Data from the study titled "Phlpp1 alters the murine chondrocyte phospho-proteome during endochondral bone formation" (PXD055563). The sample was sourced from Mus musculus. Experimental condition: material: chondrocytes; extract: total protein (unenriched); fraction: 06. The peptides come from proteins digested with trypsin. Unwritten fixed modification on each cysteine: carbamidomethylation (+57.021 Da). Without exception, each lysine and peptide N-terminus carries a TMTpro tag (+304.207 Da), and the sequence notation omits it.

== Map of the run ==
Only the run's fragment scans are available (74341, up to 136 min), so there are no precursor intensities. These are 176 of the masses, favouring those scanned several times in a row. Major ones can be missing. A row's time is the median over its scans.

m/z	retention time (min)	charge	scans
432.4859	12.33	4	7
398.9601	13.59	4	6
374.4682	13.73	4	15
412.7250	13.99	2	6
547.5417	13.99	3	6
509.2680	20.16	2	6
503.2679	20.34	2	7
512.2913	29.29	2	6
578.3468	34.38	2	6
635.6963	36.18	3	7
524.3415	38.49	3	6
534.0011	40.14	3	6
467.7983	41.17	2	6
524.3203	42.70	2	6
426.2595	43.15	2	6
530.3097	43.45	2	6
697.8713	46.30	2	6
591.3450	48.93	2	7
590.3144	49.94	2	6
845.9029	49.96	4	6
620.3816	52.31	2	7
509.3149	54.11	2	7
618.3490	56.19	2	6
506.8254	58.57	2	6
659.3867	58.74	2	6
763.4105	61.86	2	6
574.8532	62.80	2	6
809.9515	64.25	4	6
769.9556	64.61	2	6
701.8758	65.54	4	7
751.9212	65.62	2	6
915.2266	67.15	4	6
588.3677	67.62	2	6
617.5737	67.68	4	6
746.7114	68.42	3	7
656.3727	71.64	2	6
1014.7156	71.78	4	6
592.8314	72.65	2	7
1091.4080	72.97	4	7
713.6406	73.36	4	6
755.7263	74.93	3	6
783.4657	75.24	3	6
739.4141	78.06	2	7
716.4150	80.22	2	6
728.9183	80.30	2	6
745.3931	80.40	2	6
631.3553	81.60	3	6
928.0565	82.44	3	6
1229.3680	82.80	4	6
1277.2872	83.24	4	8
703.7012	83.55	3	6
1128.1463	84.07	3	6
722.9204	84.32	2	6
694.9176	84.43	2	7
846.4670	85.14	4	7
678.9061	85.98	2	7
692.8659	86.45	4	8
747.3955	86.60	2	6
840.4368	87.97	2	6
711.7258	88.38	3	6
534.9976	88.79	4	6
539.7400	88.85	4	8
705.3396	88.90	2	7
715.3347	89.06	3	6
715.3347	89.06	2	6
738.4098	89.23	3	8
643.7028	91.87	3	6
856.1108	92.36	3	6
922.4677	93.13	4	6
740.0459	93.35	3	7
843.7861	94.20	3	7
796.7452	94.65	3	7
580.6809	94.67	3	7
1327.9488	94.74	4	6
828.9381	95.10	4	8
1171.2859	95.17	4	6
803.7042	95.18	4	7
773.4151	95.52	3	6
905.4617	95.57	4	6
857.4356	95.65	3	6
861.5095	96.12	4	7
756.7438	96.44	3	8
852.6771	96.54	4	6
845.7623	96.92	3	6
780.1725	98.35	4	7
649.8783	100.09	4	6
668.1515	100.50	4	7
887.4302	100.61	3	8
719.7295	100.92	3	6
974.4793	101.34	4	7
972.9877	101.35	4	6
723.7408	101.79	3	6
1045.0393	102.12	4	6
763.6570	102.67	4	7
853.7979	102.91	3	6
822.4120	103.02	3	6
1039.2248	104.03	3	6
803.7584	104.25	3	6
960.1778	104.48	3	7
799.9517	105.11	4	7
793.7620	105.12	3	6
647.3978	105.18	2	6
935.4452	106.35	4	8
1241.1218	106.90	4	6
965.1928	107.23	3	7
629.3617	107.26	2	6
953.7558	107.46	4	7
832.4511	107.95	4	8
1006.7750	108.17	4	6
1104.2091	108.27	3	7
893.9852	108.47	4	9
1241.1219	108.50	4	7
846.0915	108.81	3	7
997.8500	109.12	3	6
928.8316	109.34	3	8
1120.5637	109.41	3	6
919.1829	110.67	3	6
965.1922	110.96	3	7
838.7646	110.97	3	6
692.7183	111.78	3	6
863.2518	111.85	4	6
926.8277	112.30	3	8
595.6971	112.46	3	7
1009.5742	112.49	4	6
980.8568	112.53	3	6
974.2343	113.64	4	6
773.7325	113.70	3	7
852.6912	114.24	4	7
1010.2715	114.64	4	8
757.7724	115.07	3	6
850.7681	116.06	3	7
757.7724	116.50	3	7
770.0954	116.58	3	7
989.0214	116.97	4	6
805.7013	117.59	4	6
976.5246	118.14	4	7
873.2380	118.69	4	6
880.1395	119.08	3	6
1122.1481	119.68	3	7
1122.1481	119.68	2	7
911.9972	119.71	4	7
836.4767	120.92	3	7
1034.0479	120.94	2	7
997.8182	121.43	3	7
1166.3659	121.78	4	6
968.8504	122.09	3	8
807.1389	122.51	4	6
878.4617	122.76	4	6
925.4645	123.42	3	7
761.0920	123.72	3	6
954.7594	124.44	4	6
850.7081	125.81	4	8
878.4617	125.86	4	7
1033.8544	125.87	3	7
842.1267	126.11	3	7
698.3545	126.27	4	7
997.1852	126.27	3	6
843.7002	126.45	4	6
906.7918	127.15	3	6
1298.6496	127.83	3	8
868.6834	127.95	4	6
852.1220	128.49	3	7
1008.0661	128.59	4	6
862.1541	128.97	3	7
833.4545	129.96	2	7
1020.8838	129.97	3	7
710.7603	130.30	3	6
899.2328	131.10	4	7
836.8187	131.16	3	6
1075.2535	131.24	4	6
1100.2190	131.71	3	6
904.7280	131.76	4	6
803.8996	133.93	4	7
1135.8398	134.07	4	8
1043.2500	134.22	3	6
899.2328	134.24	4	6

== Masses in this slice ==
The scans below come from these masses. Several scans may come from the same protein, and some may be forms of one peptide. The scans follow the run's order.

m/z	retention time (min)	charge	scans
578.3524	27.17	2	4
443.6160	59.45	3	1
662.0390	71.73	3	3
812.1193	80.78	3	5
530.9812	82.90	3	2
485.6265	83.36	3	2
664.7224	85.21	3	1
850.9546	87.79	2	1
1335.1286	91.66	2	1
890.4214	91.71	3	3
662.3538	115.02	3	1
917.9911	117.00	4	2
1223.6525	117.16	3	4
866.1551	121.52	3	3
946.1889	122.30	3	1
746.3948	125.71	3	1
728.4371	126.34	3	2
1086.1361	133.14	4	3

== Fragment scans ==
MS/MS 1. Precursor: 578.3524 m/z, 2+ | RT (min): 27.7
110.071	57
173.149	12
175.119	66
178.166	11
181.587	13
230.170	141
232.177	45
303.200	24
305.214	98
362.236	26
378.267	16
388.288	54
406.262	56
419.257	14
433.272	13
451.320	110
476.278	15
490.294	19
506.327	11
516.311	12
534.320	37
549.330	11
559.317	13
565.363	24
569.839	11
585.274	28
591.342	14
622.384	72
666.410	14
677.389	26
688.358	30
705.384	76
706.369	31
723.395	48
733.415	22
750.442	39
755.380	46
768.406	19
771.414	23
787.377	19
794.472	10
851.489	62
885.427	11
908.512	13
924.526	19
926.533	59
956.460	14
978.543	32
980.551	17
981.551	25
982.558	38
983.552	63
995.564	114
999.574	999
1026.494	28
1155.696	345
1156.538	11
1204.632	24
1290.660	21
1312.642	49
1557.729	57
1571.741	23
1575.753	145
Top candidate: none found
Seems to contain ions of: DREAAEGLGSHER [z=3] - y1 (175.119), y5 (585.274), b3 (705.384), y7 (755.380), y10 (1026.494), b10 (1290.660)

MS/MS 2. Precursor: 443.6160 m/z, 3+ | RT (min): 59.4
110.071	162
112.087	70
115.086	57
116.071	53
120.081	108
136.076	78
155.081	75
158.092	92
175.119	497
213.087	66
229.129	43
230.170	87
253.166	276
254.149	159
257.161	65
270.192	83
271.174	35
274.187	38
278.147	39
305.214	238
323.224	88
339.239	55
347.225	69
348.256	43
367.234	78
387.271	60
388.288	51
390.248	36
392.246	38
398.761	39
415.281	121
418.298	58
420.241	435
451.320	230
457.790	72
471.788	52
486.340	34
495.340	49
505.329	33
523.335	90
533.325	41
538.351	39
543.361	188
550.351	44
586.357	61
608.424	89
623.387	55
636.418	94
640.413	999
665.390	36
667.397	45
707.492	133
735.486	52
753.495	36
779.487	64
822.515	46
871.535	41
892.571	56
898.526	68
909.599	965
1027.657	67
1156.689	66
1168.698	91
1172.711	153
Top candidate: DLRPGVIVR, 99%
Source protein: S-adenosylmethionine synthase isoform type-2 (Mat2a, Q3THS6) (or a close relative)
Annotated peaks: imm. R-NH3 (112.087), internal PG (155.081), y1-NH3 (158.092), y1 (175.119), internal PGV (254.149), y2-NH3 (257.161), internal LR (270.192), y2 (274.187), intact tag (305.214), internal PGVI (367.234), y3 (387.271), y7-NH3++ (390.248), a1 (392.246), y7++ (398.761), b1 (420.241), b6++ (471.788), y4 (486.340), a2 (505.329), b2 (533.325), y5 (543.361), y6-NH3 (623.387), y6 (640.413), y7-NH3 (779.487), y8-NH3 (892.571), y8 (909.599)

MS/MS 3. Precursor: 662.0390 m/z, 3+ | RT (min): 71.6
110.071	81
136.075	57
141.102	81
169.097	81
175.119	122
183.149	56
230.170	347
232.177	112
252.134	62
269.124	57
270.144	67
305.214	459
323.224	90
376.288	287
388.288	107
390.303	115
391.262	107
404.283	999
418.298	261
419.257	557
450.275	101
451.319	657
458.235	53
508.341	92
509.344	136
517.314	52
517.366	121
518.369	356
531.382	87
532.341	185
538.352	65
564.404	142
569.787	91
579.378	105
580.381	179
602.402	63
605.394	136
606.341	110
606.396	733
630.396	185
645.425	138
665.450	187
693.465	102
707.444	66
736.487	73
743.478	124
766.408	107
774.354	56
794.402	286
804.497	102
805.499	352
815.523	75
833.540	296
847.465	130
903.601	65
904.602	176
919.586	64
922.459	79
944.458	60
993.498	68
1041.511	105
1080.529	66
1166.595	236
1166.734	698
Top candidate: VSDGMQASAPATLK, 99%
Source protein: Chondroitin sulfate proteoglycan 4 (Cspg4, Q8VHY0)
Annotated peaks: internal PAT-H2O (252.134), internal PAT (270.144), intact tag (305.214), a1 (376.288), b1 (404.283), y1 (451.319), y2 (564.404), b3 (606.341), y3 (665.450), y4 (736.487), a5 (766.408), b5 (794.402), y5-H2O (815.523), y5 (833.540), b6 (922.459), b7 (993.498), b8 (1080.529)

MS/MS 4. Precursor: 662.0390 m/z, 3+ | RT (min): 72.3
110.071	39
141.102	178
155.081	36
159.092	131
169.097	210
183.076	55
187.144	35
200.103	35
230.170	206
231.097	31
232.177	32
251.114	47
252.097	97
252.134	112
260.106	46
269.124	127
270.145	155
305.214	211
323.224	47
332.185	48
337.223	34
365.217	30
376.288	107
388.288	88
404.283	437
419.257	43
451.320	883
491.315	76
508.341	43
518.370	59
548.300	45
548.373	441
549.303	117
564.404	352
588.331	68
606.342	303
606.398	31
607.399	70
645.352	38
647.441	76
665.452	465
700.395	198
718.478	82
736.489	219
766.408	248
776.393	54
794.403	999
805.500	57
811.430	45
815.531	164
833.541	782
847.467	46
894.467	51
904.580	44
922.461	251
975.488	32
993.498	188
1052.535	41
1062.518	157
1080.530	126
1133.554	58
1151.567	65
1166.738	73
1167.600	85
Same precursor as scan 3. Shared peaks include that scan's b6, b7, b8, y1, y2, y3, y4 and y5.
Top candidate: VSDGMQASAPATLK, 99%
Source protein: Chondroitin sulfate proteoglycan 4 (Cspg4, Q8VHY0)
Annotated peaks: internal AP-CO (141.102), internal AP (169.097), internal QA (200.103), internal PAT-H2O (252.134), internal MQ (260.106), internal PAT (270.145), intact tag (305.214), a1 (376.288), b1 (404.283), y1 (451.320), b2 (491.315), y2 (564.404), b3-H2O (588.331), b3 (606.342), b4-H2O (645.352), y3-H2O (647.441), y3 (665.452), y4-H2O (718.478), y4 (736.489), a5 (766.408), b5-H2O (776.393), b5 (794.403), y5-H2O (815.531), y5 (833.541), a6 (894.467), y6 (904.580), b6 (922.461), b7-H2O (975.488), b7 (993.498), a8 (1052.535), b8-H2O (1062.518), b8 (1080.530), b9-H2O (1133.554), b9 (1151.567)

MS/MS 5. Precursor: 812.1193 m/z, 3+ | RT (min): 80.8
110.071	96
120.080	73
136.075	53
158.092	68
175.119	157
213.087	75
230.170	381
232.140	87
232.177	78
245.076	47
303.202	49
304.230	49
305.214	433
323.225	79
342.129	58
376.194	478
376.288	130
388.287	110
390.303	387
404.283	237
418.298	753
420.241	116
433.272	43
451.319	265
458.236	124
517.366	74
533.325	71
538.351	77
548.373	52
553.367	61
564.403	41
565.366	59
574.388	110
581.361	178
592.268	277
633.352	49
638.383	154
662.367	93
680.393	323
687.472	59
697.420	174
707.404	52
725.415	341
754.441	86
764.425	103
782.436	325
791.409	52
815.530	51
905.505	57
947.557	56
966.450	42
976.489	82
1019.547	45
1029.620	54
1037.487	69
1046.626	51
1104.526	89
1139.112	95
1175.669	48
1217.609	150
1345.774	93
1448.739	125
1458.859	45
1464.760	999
Top candidate: DLEEGQLGLEVGKPEGR, 90%
Source protein: Chondroitin sulfate proteoglycan 4 (Cspg4, Q8VHY0)
Annotated peaks: y1-NH3 (158.092), y1 (175.119), y2 (232.140), intact tag (305.214), b1 (420.241), y4 (458.236), b2 (533.325), b3 (662.367), b4 (791.409), y6 (947.557), b6 (976.489), y7 (1046.626), y8 (1175.669), y10 (1345.774), y11 (1458.859)
Apparently also in the isolation window: VLGIQVDTDGSGR [z=2] - y4 (376.194), b2 (517.366), b3 (574.388), y6 (592.268), b4 (687.472), b5 (815.530), b7 (1029.620), y11 (1104.526), y12 (1217.609)

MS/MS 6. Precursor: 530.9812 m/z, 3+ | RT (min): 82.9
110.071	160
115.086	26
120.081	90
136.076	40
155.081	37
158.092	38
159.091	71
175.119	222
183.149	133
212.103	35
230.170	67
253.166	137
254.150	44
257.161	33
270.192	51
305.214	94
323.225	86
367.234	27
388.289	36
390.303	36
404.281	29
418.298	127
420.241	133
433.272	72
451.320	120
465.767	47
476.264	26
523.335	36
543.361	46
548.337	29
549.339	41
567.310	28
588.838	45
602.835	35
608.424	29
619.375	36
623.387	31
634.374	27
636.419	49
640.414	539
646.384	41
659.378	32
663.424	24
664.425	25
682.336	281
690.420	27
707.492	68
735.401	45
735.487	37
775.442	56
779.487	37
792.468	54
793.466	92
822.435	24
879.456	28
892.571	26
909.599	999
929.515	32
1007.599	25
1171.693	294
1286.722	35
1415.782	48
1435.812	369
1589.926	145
Relative to scan 2, the neutral mass is about 262.10 Da heavier. Recurring here: that scan's y1, y5, y6 and y8. Moved by the same mass, divided by the ion's charge: scan 2's b1 to 682.336 (b3 here), b6++ to 602.835 (b8++ here).
Top candidate: N[+0.9840]FDLRPGVIVR, 99%
Source protein: S-adenosylmethionine synthase isoform type-2 (Mat2a, Q3THS6) (or a close relative)
Annotated peaks: imm. F (120.081), internal PG (155.081), y1-NH3 (158.092), y1 (175.119), internal PGV (254.150), y2-NH3 (257.161), internal LR (270.192), intact tag (305.214), internal PGVI (367.234), b1 (420.241), b5++ (476.264), y5 (543.361), b2 (567.310), b8++ (602.835), y6-NH3 (623.387), y6 (640.414), b9++ (659.378), b3 (682.336), y7-NH3 (779.487), y8-NH3 (892.571), y8 (909.599), y9-NH3 (1007.599), y10 (1171.693)

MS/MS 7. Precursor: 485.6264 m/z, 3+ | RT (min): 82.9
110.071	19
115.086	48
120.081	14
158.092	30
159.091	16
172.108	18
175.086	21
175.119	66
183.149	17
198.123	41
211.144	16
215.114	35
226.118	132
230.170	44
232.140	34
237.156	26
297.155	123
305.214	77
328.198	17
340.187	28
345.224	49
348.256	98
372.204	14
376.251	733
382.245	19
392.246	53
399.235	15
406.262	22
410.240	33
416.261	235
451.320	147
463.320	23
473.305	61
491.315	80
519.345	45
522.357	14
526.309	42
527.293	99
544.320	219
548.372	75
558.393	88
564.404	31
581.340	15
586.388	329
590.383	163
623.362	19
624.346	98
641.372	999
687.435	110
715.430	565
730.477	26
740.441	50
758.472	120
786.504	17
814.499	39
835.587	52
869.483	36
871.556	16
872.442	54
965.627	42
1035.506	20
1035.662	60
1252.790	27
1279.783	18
Top candidate: APLEVPQALGR, 99%
Source protein: Chondroitin sulfate proteoglycan 4 (Cspg4, Q8VHY0)
Annotated peaks: y1-NH3 (158.092), y1 (175.119), internal PL-CO (183.149), internal PQ-CO (198.123), internal PL (211.144), y2-NH3 (215.114), internal PQ (226.118), y2 (232.140), internal PQA (297.155), intact tag (305.214), y3-NH3 (328.198), internal PLE (340.187), y3 (345.224), a1 (348.256), b1 (376.251), y4-NH3 (399.235), internal PQAL (410.240), y4 (416.261), b2 (473.305), y5-NH3 (527.293), y5 (544.320), a3 (558.393), b3 (586.388), y6-NH3 (624.346), y6 (641.372), a4 (687.435), b4 (715.430), y7 (740.441), a5 (786.504), b5 (814.499), y8 (869.483)

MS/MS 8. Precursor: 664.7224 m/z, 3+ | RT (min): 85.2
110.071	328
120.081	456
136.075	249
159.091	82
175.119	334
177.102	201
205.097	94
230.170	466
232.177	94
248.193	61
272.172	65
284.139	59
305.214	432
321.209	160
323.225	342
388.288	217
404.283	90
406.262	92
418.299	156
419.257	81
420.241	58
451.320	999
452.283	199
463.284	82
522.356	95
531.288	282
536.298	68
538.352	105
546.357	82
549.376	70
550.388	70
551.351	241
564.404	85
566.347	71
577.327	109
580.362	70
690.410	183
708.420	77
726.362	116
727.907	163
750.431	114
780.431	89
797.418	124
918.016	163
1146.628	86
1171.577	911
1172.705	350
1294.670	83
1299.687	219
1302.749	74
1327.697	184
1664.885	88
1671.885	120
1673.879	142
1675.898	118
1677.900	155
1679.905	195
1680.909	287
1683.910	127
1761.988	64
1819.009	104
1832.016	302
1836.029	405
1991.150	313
Top candidate: NGTLPWLRPDSK, 99%
Source protein: S-adenosylmethionine synthase isoform type-2 (Mat2a, Q3THS6)
Annotated peaks: imm. W (159.091), intact tag (305.214), b1 (419.257), y1 (451.320), y2 (538.352), b3 (577.327), b4 (690.410), y9++ (708.420), b10++ (727.907), y4 (750.431), y8 (1302.749)

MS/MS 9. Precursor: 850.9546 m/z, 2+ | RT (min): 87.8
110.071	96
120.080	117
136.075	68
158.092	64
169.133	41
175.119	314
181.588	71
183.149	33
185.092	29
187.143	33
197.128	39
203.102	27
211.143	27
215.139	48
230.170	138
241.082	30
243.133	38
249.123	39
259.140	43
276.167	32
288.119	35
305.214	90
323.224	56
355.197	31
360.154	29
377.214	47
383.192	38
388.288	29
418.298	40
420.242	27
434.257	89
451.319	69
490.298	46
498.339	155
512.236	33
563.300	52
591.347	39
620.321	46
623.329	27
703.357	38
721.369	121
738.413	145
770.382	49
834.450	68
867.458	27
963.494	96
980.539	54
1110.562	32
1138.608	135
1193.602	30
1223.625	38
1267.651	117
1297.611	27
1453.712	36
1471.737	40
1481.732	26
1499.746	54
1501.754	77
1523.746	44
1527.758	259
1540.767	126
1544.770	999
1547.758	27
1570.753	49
Top candidate: EEGTLEFTLTTR, 99%
Source protein: Chondroitin sulfate proteoglycan 4 (Cspg4, Q8VHY0)
Annotated peaks: imm. F (120.080), y1-NH3 (158.092), y1 (175.119), y2-NH3 (259.140), y2 (276.167), internal EGT (288.119), intact tag (305.214), y3 (377.214), b1 (434.257), y4 (490.298), b2 (563.300), y5 (591.347), b3 (620.321), b4-H2O (703.357), b4 (721.369), y6 (738.413), b5 (834.450), y7 (867.458), b6 (963.494), y8 (980.539), b7 (1110.562), y10 (1138.608), b8-H2O (1193.602), y11 (1267.651)

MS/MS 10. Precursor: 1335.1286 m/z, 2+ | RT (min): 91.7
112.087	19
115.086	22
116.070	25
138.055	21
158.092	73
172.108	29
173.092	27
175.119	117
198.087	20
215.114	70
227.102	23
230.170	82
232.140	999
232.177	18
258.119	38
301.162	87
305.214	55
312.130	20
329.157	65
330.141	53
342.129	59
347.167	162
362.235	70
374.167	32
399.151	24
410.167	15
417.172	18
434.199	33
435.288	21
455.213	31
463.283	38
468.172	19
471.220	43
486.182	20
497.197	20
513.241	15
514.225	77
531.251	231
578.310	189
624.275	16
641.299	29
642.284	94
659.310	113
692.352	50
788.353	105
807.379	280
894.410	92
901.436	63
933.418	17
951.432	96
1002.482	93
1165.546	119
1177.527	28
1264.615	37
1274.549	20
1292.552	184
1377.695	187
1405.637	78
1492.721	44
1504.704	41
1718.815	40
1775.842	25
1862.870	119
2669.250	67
Top candidate: GTDNDSGPEDLVYTIEQPSN[+0.9840]GR, 99%
Source protein: Chondroitin sulfate proteoglycan 4 (Cspg4, Q8VHY0)
Annotated peaks: imm. R-NH3 (112.087), y1-NH3 (158.092), y1 (175.119), y2-NH3 (215.114), internal PE (227.102), y2 (232.140), intact tag (305.214), y3-H2O (329.157), y3-NH3 (330.141), internal PED (342.129), y3 (347.167), b1 (362.235), internal GPED (399.151), y4-NH3 (417.172), y4 (434.199), a2 (435.288), internal PEDL (455.213), b2 (463.283), y5-H2O (513.241), y5-NH3 (514.225), y5 (531.251), b3 (578.310), y6-H2O (641.299), y6-NH3 (642.284), y6 (659.310), b4 (692.352), y7 (788.353), b5 (807.379), b6 (894.410), y8 (901.436), b7-H2O (933.418), b7 (951.432), y9 (1002.482), y10 (1165.546), b9 (1177.527), y11 (1264.615), b10-H2O (1274.549), b10 (1292.552), y12 (1377.695), b11 (1405.637), y13 (1492.721), b12 (1504.704), y15 (1718.815), y16 (1775.842), y17 (1862.870), precursor (2669.250)

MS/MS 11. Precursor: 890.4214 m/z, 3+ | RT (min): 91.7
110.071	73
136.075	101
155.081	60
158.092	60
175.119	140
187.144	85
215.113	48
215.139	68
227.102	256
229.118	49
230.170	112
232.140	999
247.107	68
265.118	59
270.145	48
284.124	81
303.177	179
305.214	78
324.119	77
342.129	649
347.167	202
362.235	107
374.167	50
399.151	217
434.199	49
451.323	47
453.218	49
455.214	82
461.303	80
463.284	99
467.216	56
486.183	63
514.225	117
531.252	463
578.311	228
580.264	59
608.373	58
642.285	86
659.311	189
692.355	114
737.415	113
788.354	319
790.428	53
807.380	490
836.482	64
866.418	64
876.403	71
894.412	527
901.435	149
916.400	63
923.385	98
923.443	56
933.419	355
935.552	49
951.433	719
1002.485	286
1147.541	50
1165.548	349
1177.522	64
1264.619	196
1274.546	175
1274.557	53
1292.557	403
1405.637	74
The same neutral mass as scan 10, in a different charge state and at about the same time. The peaks in common include that scan's y4, y5, y6, y7, y8, y9, y10 and y11.
Top candidate: GTDNDSGPEDLVYTIEQPSN[+0.9840]GR, 99%
Source protein: Chondroitin sulfate proteoglycan 4 (Cspg4, Q8VHY0)
Annotated peaks: imm. Y (136.075), internal GP (155.081), y1-NH3 (158.092), y1 (175.119), internal TI-CO (187.144), y2-NH3 (215.113), internal TI (215.139), internal PE (227.102), internal DL (229.118), y2 (232.140), internal YT-H2O (247.107), internal YT (265.118), internal GPE (284.124), intact tag (305.214), internal PED-H2O (324.119), internal PED (342.129), y3 (347.167), b1 (362.235), internal GPED (399.151), y4 (434.199), internal PEDL (455.214), b2 (463.284), y5-NH3 (514.225), y5 (531.252), b3 (578.311), y6-NH3 (642.285), y6 (659.311), b4 (692.355), y7 (788.354), b5 (807.380), a6 (866.418), b6-H2O (876.403), b6 (894.412), y8 (901.435), a7 (923.443), b7-H2O (933.419), b7 (951.433), y9 (1002.485), y10-H2O (1147.541), y10 (1165.548), b9 (1177.522), y11 (1264.619), b10-H2O (1274.546), b10 (1292.557), b11 (1405.637)

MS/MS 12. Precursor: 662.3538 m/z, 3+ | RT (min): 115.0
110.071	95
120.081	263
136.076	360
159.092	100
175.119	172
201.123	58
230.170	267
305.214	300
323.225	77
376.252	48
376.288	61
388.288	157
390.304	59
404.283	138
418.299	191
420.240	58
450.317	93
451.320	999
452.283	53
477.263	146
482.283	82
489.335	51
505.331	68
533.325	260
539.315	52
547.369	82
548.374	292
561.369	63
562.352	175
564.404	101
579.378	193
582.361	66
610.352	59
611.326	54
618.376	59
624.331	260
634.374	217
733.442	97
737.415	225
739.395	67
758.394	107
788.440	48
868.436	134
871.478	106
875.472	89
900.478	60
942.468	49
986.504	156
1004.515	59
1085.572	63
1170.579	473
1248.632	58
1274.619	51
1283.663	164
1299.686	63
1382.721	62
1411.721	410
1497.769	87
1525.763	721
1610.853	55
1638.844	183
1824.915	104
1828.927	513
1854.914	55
Top candidate: GN[+0.9840]FIYVDIFEGHLR, 95%
Source protein: Chondroitin sulfate proteoglycan 4 (Cspg4, Q8VHY0)
Annotated peaks: imm. H (110.071), imm. F (120.081), imm. Y (136.076), y1 (175.119), intact tag (305.214), b2 (477.263), y4 (482.283), y5 (611.326), b3 (624.331), b4 (737.415), y6 (758.394), y7 (871.478), b5 (900.478), y8 (986.504), y9 (1085.572), y10 (1248.632)

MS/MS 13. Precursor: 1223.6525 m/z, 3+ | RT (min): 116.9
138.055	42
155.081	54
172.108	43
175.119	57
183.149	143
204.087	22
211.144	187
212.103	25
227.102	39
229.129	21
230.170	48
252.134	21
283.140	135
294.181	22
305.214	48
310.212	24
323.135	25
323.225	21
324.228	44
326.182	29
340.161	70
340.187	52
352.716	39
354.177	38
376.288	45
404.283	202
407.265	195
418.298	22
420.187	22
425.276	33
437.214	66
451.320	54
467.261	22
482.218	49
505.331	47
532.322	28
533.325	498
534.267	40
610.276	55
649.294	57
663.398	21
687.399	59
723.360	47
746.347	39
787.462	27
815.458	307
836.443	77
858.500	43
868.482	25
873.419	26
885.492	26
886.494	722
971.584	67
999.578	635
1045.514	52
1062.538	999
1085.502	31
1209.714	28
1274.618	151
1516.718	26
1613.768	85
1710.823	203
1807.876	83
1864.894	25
Top candidate: VEPGQAIPLITVPGQGPPPGGQPDPELLQFCR, 99%
Source protein: Chondroitin sulfate proteoglycan 4 (Cspg4, Q8VHY0)
Annotated peaks: internal PG (155.081), y1 (175.119), internal IP-CO (183.149), internal IP (211.144), internal PGG (212.103), internal EP (227.102), internal GPP (252.134), internal PGQ (283.140), intact tag (305.214), internal IPL (324.228), internal PGQG (340.161), internal PEL (340.187), internal PGQA (354.177), a1 (376.288), b1 (404.283), internal PLIT (425.276), internal PGQGP (437.214), internal PGQAI (467.261), y3 (482.218), a2 (505.331), b2 (533.325), internal PGQGPP (534.267), y4 (610.276), b4 (687.399), y5 (723.360), a5 (787.462), b5 (815.458), y6 (836.443), a6 (858.500), b6-H2O (868.482), b6 (886.494), a7 (971.584), b7 (999.578), y8-NH3 (1045.514), y8 (1062.538), b9 (1209.714), y10 (1274.618), y13 (1516.718), y14 (1613.768), y15 (1710.823), y16 (1807.876), y17 (1864.894)

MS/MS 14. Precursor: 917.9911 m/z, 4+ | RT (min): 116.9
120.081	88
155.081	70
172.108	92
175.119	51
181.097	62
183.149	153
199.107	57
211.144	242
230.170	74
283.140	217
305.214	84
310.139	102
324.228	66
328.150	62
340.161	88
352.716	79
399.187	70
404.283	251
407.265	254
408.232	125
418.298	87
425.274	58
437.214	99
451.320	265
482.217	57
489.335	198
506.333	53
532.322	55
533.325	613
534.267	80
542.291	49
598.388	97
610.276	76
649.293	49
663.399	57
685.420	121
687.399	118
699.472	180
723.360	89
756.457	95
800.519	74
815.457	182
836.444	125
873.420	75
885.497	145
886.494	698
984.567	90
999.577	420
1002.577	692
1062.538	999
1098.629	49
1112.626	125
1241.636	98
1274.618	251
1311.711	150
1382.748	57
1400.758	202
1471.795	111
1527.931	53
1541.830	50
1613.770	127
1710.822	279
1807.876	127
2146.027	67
The same neutral mass as scan 13, at another charge and at about the same time. Recurring here: that scan's y4, y5, y6, y8, y10, y14, y15 and y16.
Top candidate: VEPGQAIPLITVPGQGPPPGGQPDPELLQFCR, 99%
Source protein: Chondroitin sulfate proteoglycan 4 (Cspg4, Q8VHY0)
Annotated peaks: imm. F (120.081), internal PG (155.081), y1 (175.119), internal IP-CO (183.149), internal IP (211.144), internal PGQ (283.140), intact tag (305.214), internal PDP (310.139), internal IPL (324.228), internal PGQG (340.161), b1 (404.283), internal PLIT (425.274), internal PGQGP (437.214), y3 (482.217), b2 (533.325), internal PGQGPP (534.267), y4 (610.276), b4 (687.399), y5 (723.360), b5 (815.457), y6 (836.444), b6 (886.494), b7 (999.577), y8 (1062.538), y10 (1274.618), y14 (1613.770), y15 (1710.822), y16 (1807.876)
Apparently also in the isolation window: LAPITSDPTEAAAVGAVEASFK [z=3] - y1 (451.320), b2 (489.335), y2 (598.388), y3 (685.420), b4 (699.472), y4 (756.457), b5 (800.519), y5 (885.497), y6 (984.567), b7 (1002.577), y8 (1112.626), b11 (1400.758), b12 (1471.795)

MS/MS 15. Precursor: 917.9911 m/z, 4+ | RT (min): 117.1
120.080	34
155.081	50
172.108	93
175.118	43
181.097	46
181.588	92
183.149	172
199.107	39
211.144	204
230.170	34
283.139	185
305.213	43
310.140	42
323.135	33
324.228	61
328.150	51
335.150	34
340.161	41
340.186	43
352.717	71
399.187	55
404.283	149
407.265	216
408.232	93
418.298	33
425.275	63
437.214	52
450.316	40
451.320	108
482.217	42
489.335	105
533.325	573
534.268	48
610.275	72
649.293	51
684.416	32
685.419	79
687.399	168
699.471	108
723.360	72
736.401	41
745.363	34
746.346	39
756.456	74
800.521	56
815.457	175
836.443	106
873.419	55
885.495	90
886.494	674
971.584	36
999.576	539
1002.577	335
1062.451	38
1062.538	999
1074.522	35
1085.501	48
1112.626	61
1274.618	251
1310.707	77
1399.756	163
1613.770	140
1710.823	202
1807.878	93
The same precursor as scan 14 and at about the same time. Recurring here: that scan's y4, y5, y6, y8, y10, y14, y15 and y16.
Top candidate: VEPGQAIPLITVPGQGPPPGGQPDPELLQFCR, 99%
Source protein: Chondroitin sulfate proteoglycan 4 (Cspg4, Q8VHY0)
Annotated peaks: imm. F (120.080), internal PG (155.081), y1 (175.118), internal IP-CO (183.149), internal IP (211.144), internal PGQ (283.139), intact tag (305.213), internal PDP (310.140), internal IPL (324.228), y2 (335.150), internal PGQG (340.161), internal PEL (340.186), b1 (404.283), internal PLIT (425.275), internal PGQGP (437.214), y3 (482.217), b2 (533.325), internal PGQGPP (534.268), y4 (610.275), b4 (687.399), y5 (723.360), b5 (815.457), y6 (836.443), b6 (886.494), a7 (971.584), b7 (999.576), y8 (1062.538), y10 (1274.618), y14 (1613.770), y15 (1710.823), y16 (1807.878)
Apparently also in the isolation window: LAPITSDPTEAAAVGAVEASFK [z=3] - y1 (451.320), b2 (489.335), y3 (685.419), b4 (699.471), y4 (756.456), b5 (800.521), y5 (885.495), b7 (1002.577), y8 (1112.626)

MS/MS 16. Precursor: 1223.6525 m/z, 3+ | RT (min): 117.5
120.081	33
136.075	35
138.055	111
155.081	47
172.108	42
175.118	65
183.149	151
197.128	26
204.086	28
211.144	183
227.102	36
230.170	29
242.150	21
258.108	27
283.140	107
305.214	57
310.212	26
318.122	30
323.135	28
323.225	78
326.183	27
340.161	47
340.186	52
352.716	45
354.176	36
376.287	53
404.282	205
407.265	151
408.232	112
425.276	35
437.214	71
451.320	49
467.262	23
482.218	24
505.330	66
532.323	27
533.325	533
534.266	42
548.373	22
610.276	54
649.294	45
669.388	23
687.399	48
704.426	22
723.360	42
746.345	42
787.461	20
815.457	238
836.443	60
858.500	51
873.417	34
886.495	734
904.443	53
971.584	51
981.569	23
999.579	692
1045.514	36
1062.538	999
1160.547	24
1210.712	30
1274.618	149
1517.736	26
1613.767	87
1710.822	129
The same precursor as scan 13. Recurring here: that scan's y3, y4, y5, y6, y8, y10, y14 and y15.
Top candidate: VEPGQAIPLITVPGQGPPPGGQPDPELLQFCR, 99%
Source protein: Chondroitin sulfate proteoglycan 4 (Cspg4, Q8VHY0)
Annotated peaks: imm. F (120.081), internal PG (155.081), y1 (175.118), internal IP-CO (183.149), internal VP (197.128), internal IP (211.144), internal EP (227.102), internal LQ (242.150), internal PGQ (283.140), intact tag (305.214), y2-NH3 (318.122), internal PGQG (340.161), internal PEL (340.186), internal PGQA (354.176), a1 (376.287), b1 (404.282), internal PLIT (425.276), internal PGQGP (437.214), internal PGQAI (467.262), y3 (482.218), a2 (505.330), b2 (533.325), internal PGQGPP (534.266), y4 (610.276), b4-H2O (669.388), b4 (687.399), y5 (723.360), a5 (787.461), b5 (815.457), y6 (836.443), a6 (858.500), b6 (886.495), y16++ (904.443), a7 (971.584), b7-H2O (981.569), b7 (999.579), y8-NH3 (1045.514), y8 (1062.538), y9-NH3 (1160.547), y10 (1274.618), y14 (1613.767), y15 (1710.822)

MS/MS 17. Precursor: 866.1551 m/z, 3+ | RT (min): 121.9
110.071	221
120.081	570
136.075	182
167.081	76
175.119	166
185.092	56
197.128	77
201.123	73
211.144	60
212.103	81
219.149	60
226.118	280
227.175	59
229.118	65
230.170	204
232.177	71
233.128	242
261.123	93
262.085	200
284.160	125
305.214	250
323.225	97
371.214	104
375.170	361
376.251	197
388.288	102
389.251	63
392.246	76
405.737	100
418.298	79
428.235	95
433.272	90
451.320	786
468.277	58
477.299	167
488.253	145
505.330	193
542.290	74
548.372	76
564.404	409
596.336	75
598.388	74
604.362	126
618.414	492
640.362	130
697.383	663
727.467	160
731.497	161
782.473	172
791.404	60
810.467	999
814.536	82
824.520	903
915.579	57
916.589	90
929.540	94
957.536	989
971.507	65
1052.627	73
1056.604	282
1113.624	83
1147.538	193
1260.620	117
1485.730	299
Top candidate: ATYGLFVGSSGSLDLPYLK, 99%
Source protein: Chondroitin sulfate proteoglycan 4 (Cspg4, Q8VHY0)
Annotated peaks: imm. F (120.081), imm. Y (136.075), internal SL (201.123), internal LP (211.144), internal LD (229.118), internal PY-CO (233.128), internal PY (261.123), intact tag (305.214), b1 (376.251), y1 (451.320), b2 (477.299), y2 (564.404), b3 (640.362), b4 (697.383), y3 (727.467), a5 (782.473), b5 (810.467), y4 (824.520), a6 (929.540), b6 (957.536), y6 (1052.627), b7 (1056.604), b8 (1113.624)

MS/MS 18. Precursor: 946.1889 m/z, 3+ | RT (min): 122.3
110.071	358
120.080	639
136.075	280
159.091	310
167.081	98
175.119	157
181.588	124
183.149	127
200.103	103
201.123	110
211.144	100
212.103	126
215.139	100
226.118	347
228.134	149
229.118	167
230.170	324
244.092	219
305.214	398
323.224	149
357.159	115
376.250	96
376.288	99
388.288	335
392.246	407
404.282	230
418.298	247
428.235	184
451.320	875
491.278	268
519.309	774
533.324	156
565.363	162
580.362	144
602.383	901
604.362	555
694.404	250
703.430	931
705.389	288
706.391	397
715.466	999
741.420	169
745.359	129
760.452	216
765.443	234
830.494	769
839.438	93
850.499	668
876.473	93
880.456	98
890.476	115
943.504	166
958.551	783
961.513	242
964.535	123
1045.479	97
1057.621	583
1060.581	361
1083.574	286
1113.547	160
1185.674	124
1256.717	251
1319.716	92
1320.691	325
Top candidate: SPLLDQVQAFLPQMAQANEK, 99%
Source protein: NOP protein chaperone 1 (Nopchap1, Q9CX66)
Annotated peaks: imm. F (120.080), internal PL-CO (183.149), internal QA (200.103), internal LD-CO (201.123), internal PL (211.144), internal PQ (226.118), internal QV (228.134), internal LD (229.118), internal DQ (244.092), intact tag (305.214), internal PQM (357.159), b1 (392.246), y1 (451.320), y2 (580.362), b3 (602.383), y3 (694.404), b4 (715.466), y4 (765.443), b5 (830.494), y5-NH3 (876.473), y13++ (890.476), b6 (958.551), y6 (964.535), b7 (1057.621), b8 (1185.674), b9 (1256.717), y9 (1320.691)
Apparently also in the isolation window: ADIVFLTDASWSIGDDNFNK [z=3] - b2 (491.278), y2 (565.363), b3 (604.362), b4 (703.430), b5 (850.499), y7 (1113.547)

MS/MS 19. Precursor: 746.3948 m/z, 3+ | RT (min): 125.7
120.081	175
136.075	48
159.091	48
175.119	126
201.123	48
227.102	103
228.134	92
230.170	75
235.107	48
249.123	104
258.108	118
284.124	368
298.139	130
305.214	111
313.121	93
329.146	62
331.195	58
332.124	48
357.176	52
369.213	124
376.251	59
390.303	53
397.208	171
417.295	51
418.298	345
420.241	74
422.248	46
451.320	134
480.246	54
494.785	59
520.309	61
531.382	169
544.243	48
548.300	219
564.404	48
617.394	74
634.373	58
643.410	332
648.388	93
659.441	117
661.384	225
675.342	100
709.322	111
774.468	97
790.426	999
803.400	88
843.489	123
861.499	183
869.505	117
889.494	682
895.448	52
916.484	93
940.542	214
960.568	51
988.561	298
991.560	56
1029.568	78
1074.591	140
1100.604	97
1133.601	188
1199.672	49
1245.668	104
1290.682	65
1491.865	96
Top candidate: DQLEVVQEAVLPADIM[+15.9949]F, 95%
Source protein: Chondroitin sulfate proteoglycan 4 (Cspg4, Q8VHY0)
Annotated peaks: imm. F (120.081), y2-CH4SO (249.123), internal PAD (284.124), intact tag (305.214), y2 (313.121), internal QEA (329.146), internal VQE (357.176), internal LPAD (397.208), b1 (420.241), a2 (520.309), internal PADIM[+15.9949] (544.243), b2 (548.300), b3 (661.384), y6 (709.322), b4 (790.426), a5 (861.499), b5 (889.494), a6 (960.568), b6 (988.561), b8 (1245.668)

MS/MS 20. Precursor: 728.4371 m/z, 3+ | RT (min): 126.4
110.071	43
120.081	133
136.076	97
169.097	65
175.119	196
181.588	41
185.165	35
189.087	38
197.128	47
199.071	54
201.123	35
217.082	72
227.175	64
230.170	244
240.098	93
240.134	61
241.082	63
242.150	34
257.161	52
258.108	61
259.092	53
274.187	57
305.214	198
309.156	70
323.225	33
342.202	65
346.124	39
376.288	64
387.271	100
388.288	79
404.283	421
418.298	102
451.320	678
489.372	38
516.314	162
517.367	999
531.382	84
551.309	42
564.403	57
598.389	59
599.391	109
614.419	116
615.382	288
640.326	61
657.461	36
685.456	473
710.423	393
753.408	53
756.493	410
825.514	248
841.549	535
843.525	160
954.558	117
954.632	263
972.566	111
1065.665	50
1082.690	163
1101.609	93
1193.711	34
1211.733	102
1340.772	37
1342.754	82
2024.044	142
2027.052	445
Top candidate: VIPAASEEQLLLVELVR, 99%
Source protein: Protein DOP1A (Dop1a, Q8BL99)
Annotated peaks: internal PA (169.097), y1 (175.119), internal SE-CO (189.087), internal SE-H2O (199.071), internal SE (217.082), internal LL (227.175), internal EQ-H2O (240.098), internal PAA (240.134), internal EE-H2O (241.082), internal QL (242.150), y2-NH3 (257.161), internal EQ (258.108), internal EE (259.092), y2 (274.187), intact tag (305.214), internal LVE (342.202), internal SEE (346.124), a1 (376.288), y3 (387.271), b1 (404.283), a2 (489.372), y4 (516.314), b2 (517.367), b3 (614.419), y5 (615.382), a4 (657.461), b4 (685.456), b5 (756.493), b6-H2O (825.514), y7 (841.549), b6 (843.525), b7-H2O (954.558), y8 (954.632), b7 (972.566), y9-NH3 (1065.665), y9 (1082.690), b8 (1101.609), y10 (1211.733), y11 (1340.772), b10 (1342.754)

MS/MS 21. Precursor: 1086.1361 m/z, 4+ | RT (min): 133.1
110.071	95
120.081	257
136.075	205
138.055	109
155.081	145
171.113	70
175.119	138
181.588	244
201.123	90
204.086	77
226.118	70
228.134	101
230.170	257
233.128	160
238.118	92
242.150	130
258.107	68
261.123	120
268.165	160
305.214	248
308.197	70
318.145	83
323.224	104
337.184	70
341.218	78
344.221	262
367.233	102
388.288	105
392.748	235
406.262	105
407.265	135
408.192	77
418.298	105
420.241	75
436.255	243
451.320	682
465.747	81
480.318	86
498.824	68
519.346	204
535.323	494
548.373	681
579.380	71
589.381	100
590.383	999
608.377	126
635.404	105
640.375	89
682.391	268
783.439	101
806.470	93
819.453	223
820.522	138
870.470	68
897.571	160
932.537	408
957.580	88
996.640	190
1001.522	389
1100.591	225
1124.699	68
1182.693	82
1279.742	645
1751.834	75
Top candidate: TLAPPLVQITGPYFPTLPGLVLQVLEPPQHGALQK, 90%
Source protein: Chondroitin sulfate proteoglycan 4 (Cspg4, Q8VHY0)
Annotated peaks: imm. H (110.071), imm. F (120.081), imm. Y (136.075), internal GAL (242.150), internal LPG (268.165), intact tag (305.214), internal PPL (308.197), internal GPY (318.145), internal LVQ (341.218), internal PGLV (367.233), b1 (406.262), internal PPLV (407.265), internal PYF (408.192), y1 (451.320), internal PGLVL (480.318), b2 (519.346), internal PPLVQ (535.323), y2 (579.380), b3 (590.383), internal PGLVLQ (608.377), y9++ (640.375), y5 (820.522), b6 (897.571), y6 (957.580), b7 (996.640), b8 (1124.699), y8 (1182.693), y9 (1279.742)

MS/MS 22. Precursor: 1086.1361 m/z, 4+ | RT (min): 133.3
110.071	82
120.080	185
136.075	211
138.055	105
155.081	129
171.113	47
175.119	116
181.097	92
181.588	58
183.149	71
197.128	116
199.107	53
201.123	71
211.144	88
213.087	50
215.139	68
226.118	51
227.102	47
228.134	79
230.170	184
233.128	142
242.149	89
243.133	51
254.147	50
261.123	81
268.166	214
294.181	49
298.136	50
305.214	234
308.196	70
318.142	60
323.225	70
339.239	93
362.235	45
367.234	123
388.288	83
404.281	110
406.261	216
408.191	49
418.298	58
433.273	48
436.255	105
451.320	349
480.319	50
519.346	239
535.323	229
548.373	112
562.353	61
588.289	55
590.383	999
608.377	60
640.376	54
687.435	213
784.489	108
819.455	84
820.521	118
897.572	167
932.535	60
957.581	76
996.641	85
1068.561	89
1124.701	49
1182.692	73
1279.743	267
Same precursor as scan 21 and at about the same time. The peaks in common include that scan's b7, b8, y1, y5, y6, y8, y9 and y9++.
Top candidate: TLAPPLVQITGPYFPTLPGLVLQVLEPPQHGALQK, 90%
Source protein: Chondroitin sulfate proteoglycan 4 (Cspg4, Q8VHY0)
Annotated peaks: imm. H (110.071), imm. F (120.080), imm. Y (136.075), internal GP (155.081), internal GL (171.113), internal PT-H2O (181.097), internal PL-CO (183.149), internal IT-H2O (197.128), internal PT (199.107), internal PL (211.144), internal IT (215.139), internal PQ (226.118), internal EP (227.102), internal VQ (228.134), internal PY-CO (233.128), internal QI (242.149), internal LE (243.133), internal PY (261.123), internal LPG (268.166), intact tag (305.214), internal PPL (308.196), internal GPY (318.142), internal PGLV (367.234), b1 (406.261), internal PYF (408.191), y1 (451.320), internal PGLVL (480.319), b2 (519.346), internal PPLVQ (535.323), y2-NH3 (562.353), internal PPQHGA (588.289), b3 (590.383), internal PGLVLQ (608.377), y9++ (640.376), b4 (687.435), b5 (784.489), y5 (820.521), b6 (897.572), y6 (957.581), b7 (996.641), b8 (1124.701), y8 (1182.692), y9 (1279.743)

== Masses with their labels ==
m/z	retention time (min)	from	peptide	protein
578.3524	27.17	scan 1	not assigned	-
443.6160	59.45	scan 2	DLRPGVIVR	Mat2a (or a close relative)
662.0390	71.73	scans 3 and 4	VSDGMQASAPATLK	Cspg4
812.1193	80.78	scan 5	DLEEGQLGLEVGKPEGR	Cspg4
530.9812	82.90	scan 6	N[+0.9840]FDLRPGVIVR	Mat2a (or a close relative)
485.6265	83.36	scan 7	APLEVPQALGR	Cspg4
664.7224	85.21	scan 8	NGTLPWLRPDSK	Mat2a
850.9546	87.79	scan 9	EEGTLEFTLTTR	Cspg4
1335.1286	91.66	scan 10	GTDNDSGPEDLVYTIEQPSN[+0.9840]GR	Cspg4
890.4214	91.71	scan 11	GTDNDSGPEDLVYTIEQPSN[+0.9840]GR	Cspg4
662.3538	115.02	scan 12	GN[+0.9840]FIYVDIFEGHLR	Cspg4
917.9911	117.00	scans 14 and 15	VEPGQAIPLITVPGQGPPPGGQPDPELLQFCR	Cspg4
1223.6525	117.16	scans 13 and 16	VEPGQAIPLITVPGQGPPPGGQPDPELLQFCR	Cspg4
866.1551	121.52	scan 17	ATYGLFVGSSGSLDLPYLK	Cspg4
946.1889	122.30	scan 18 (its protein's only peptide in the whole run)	SPLLDQVQAFLPQMAQANEK	Nopchap1 (rests on one peptide)
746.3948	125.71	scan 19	DQLEVVQEAVLPADIM[+15.9949]F	Cspg4
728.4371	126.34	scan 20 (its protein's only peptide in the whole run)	VIPAASEEQLLLVELVR	Dop1a (rests on one peptide)
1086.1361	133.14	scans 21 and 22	TLAPPLVQITGPYFPTLPGLVLQVLEPPQHGALQK	Cspg4

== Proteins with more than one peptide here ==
- Scans 2, 6 and 8: 3 peptides of S-adenosylmethionine synthase isoform type-2 (Mat2a, Q3THS6). These scans cover residues 170-181 and 352-362 of its 395 residues. 2 of the peptides could also come from a close relative.
- Scans 3, 4, 5, 7, 9, 10, 11, 12, 13, 14, 15, 16, 17, 19, 21 and 22: 10 peptides of Chondroitin sulfate proteoglycan 4 (Cspg4, Q8VHY0). These scans cover residues 143-161, 223-234, 249-262, 643-656, 1265-1281, 1379-1413, 1504-1525, 1953-1963, 2122-2138 and 2283-2314 of its 2327 residues.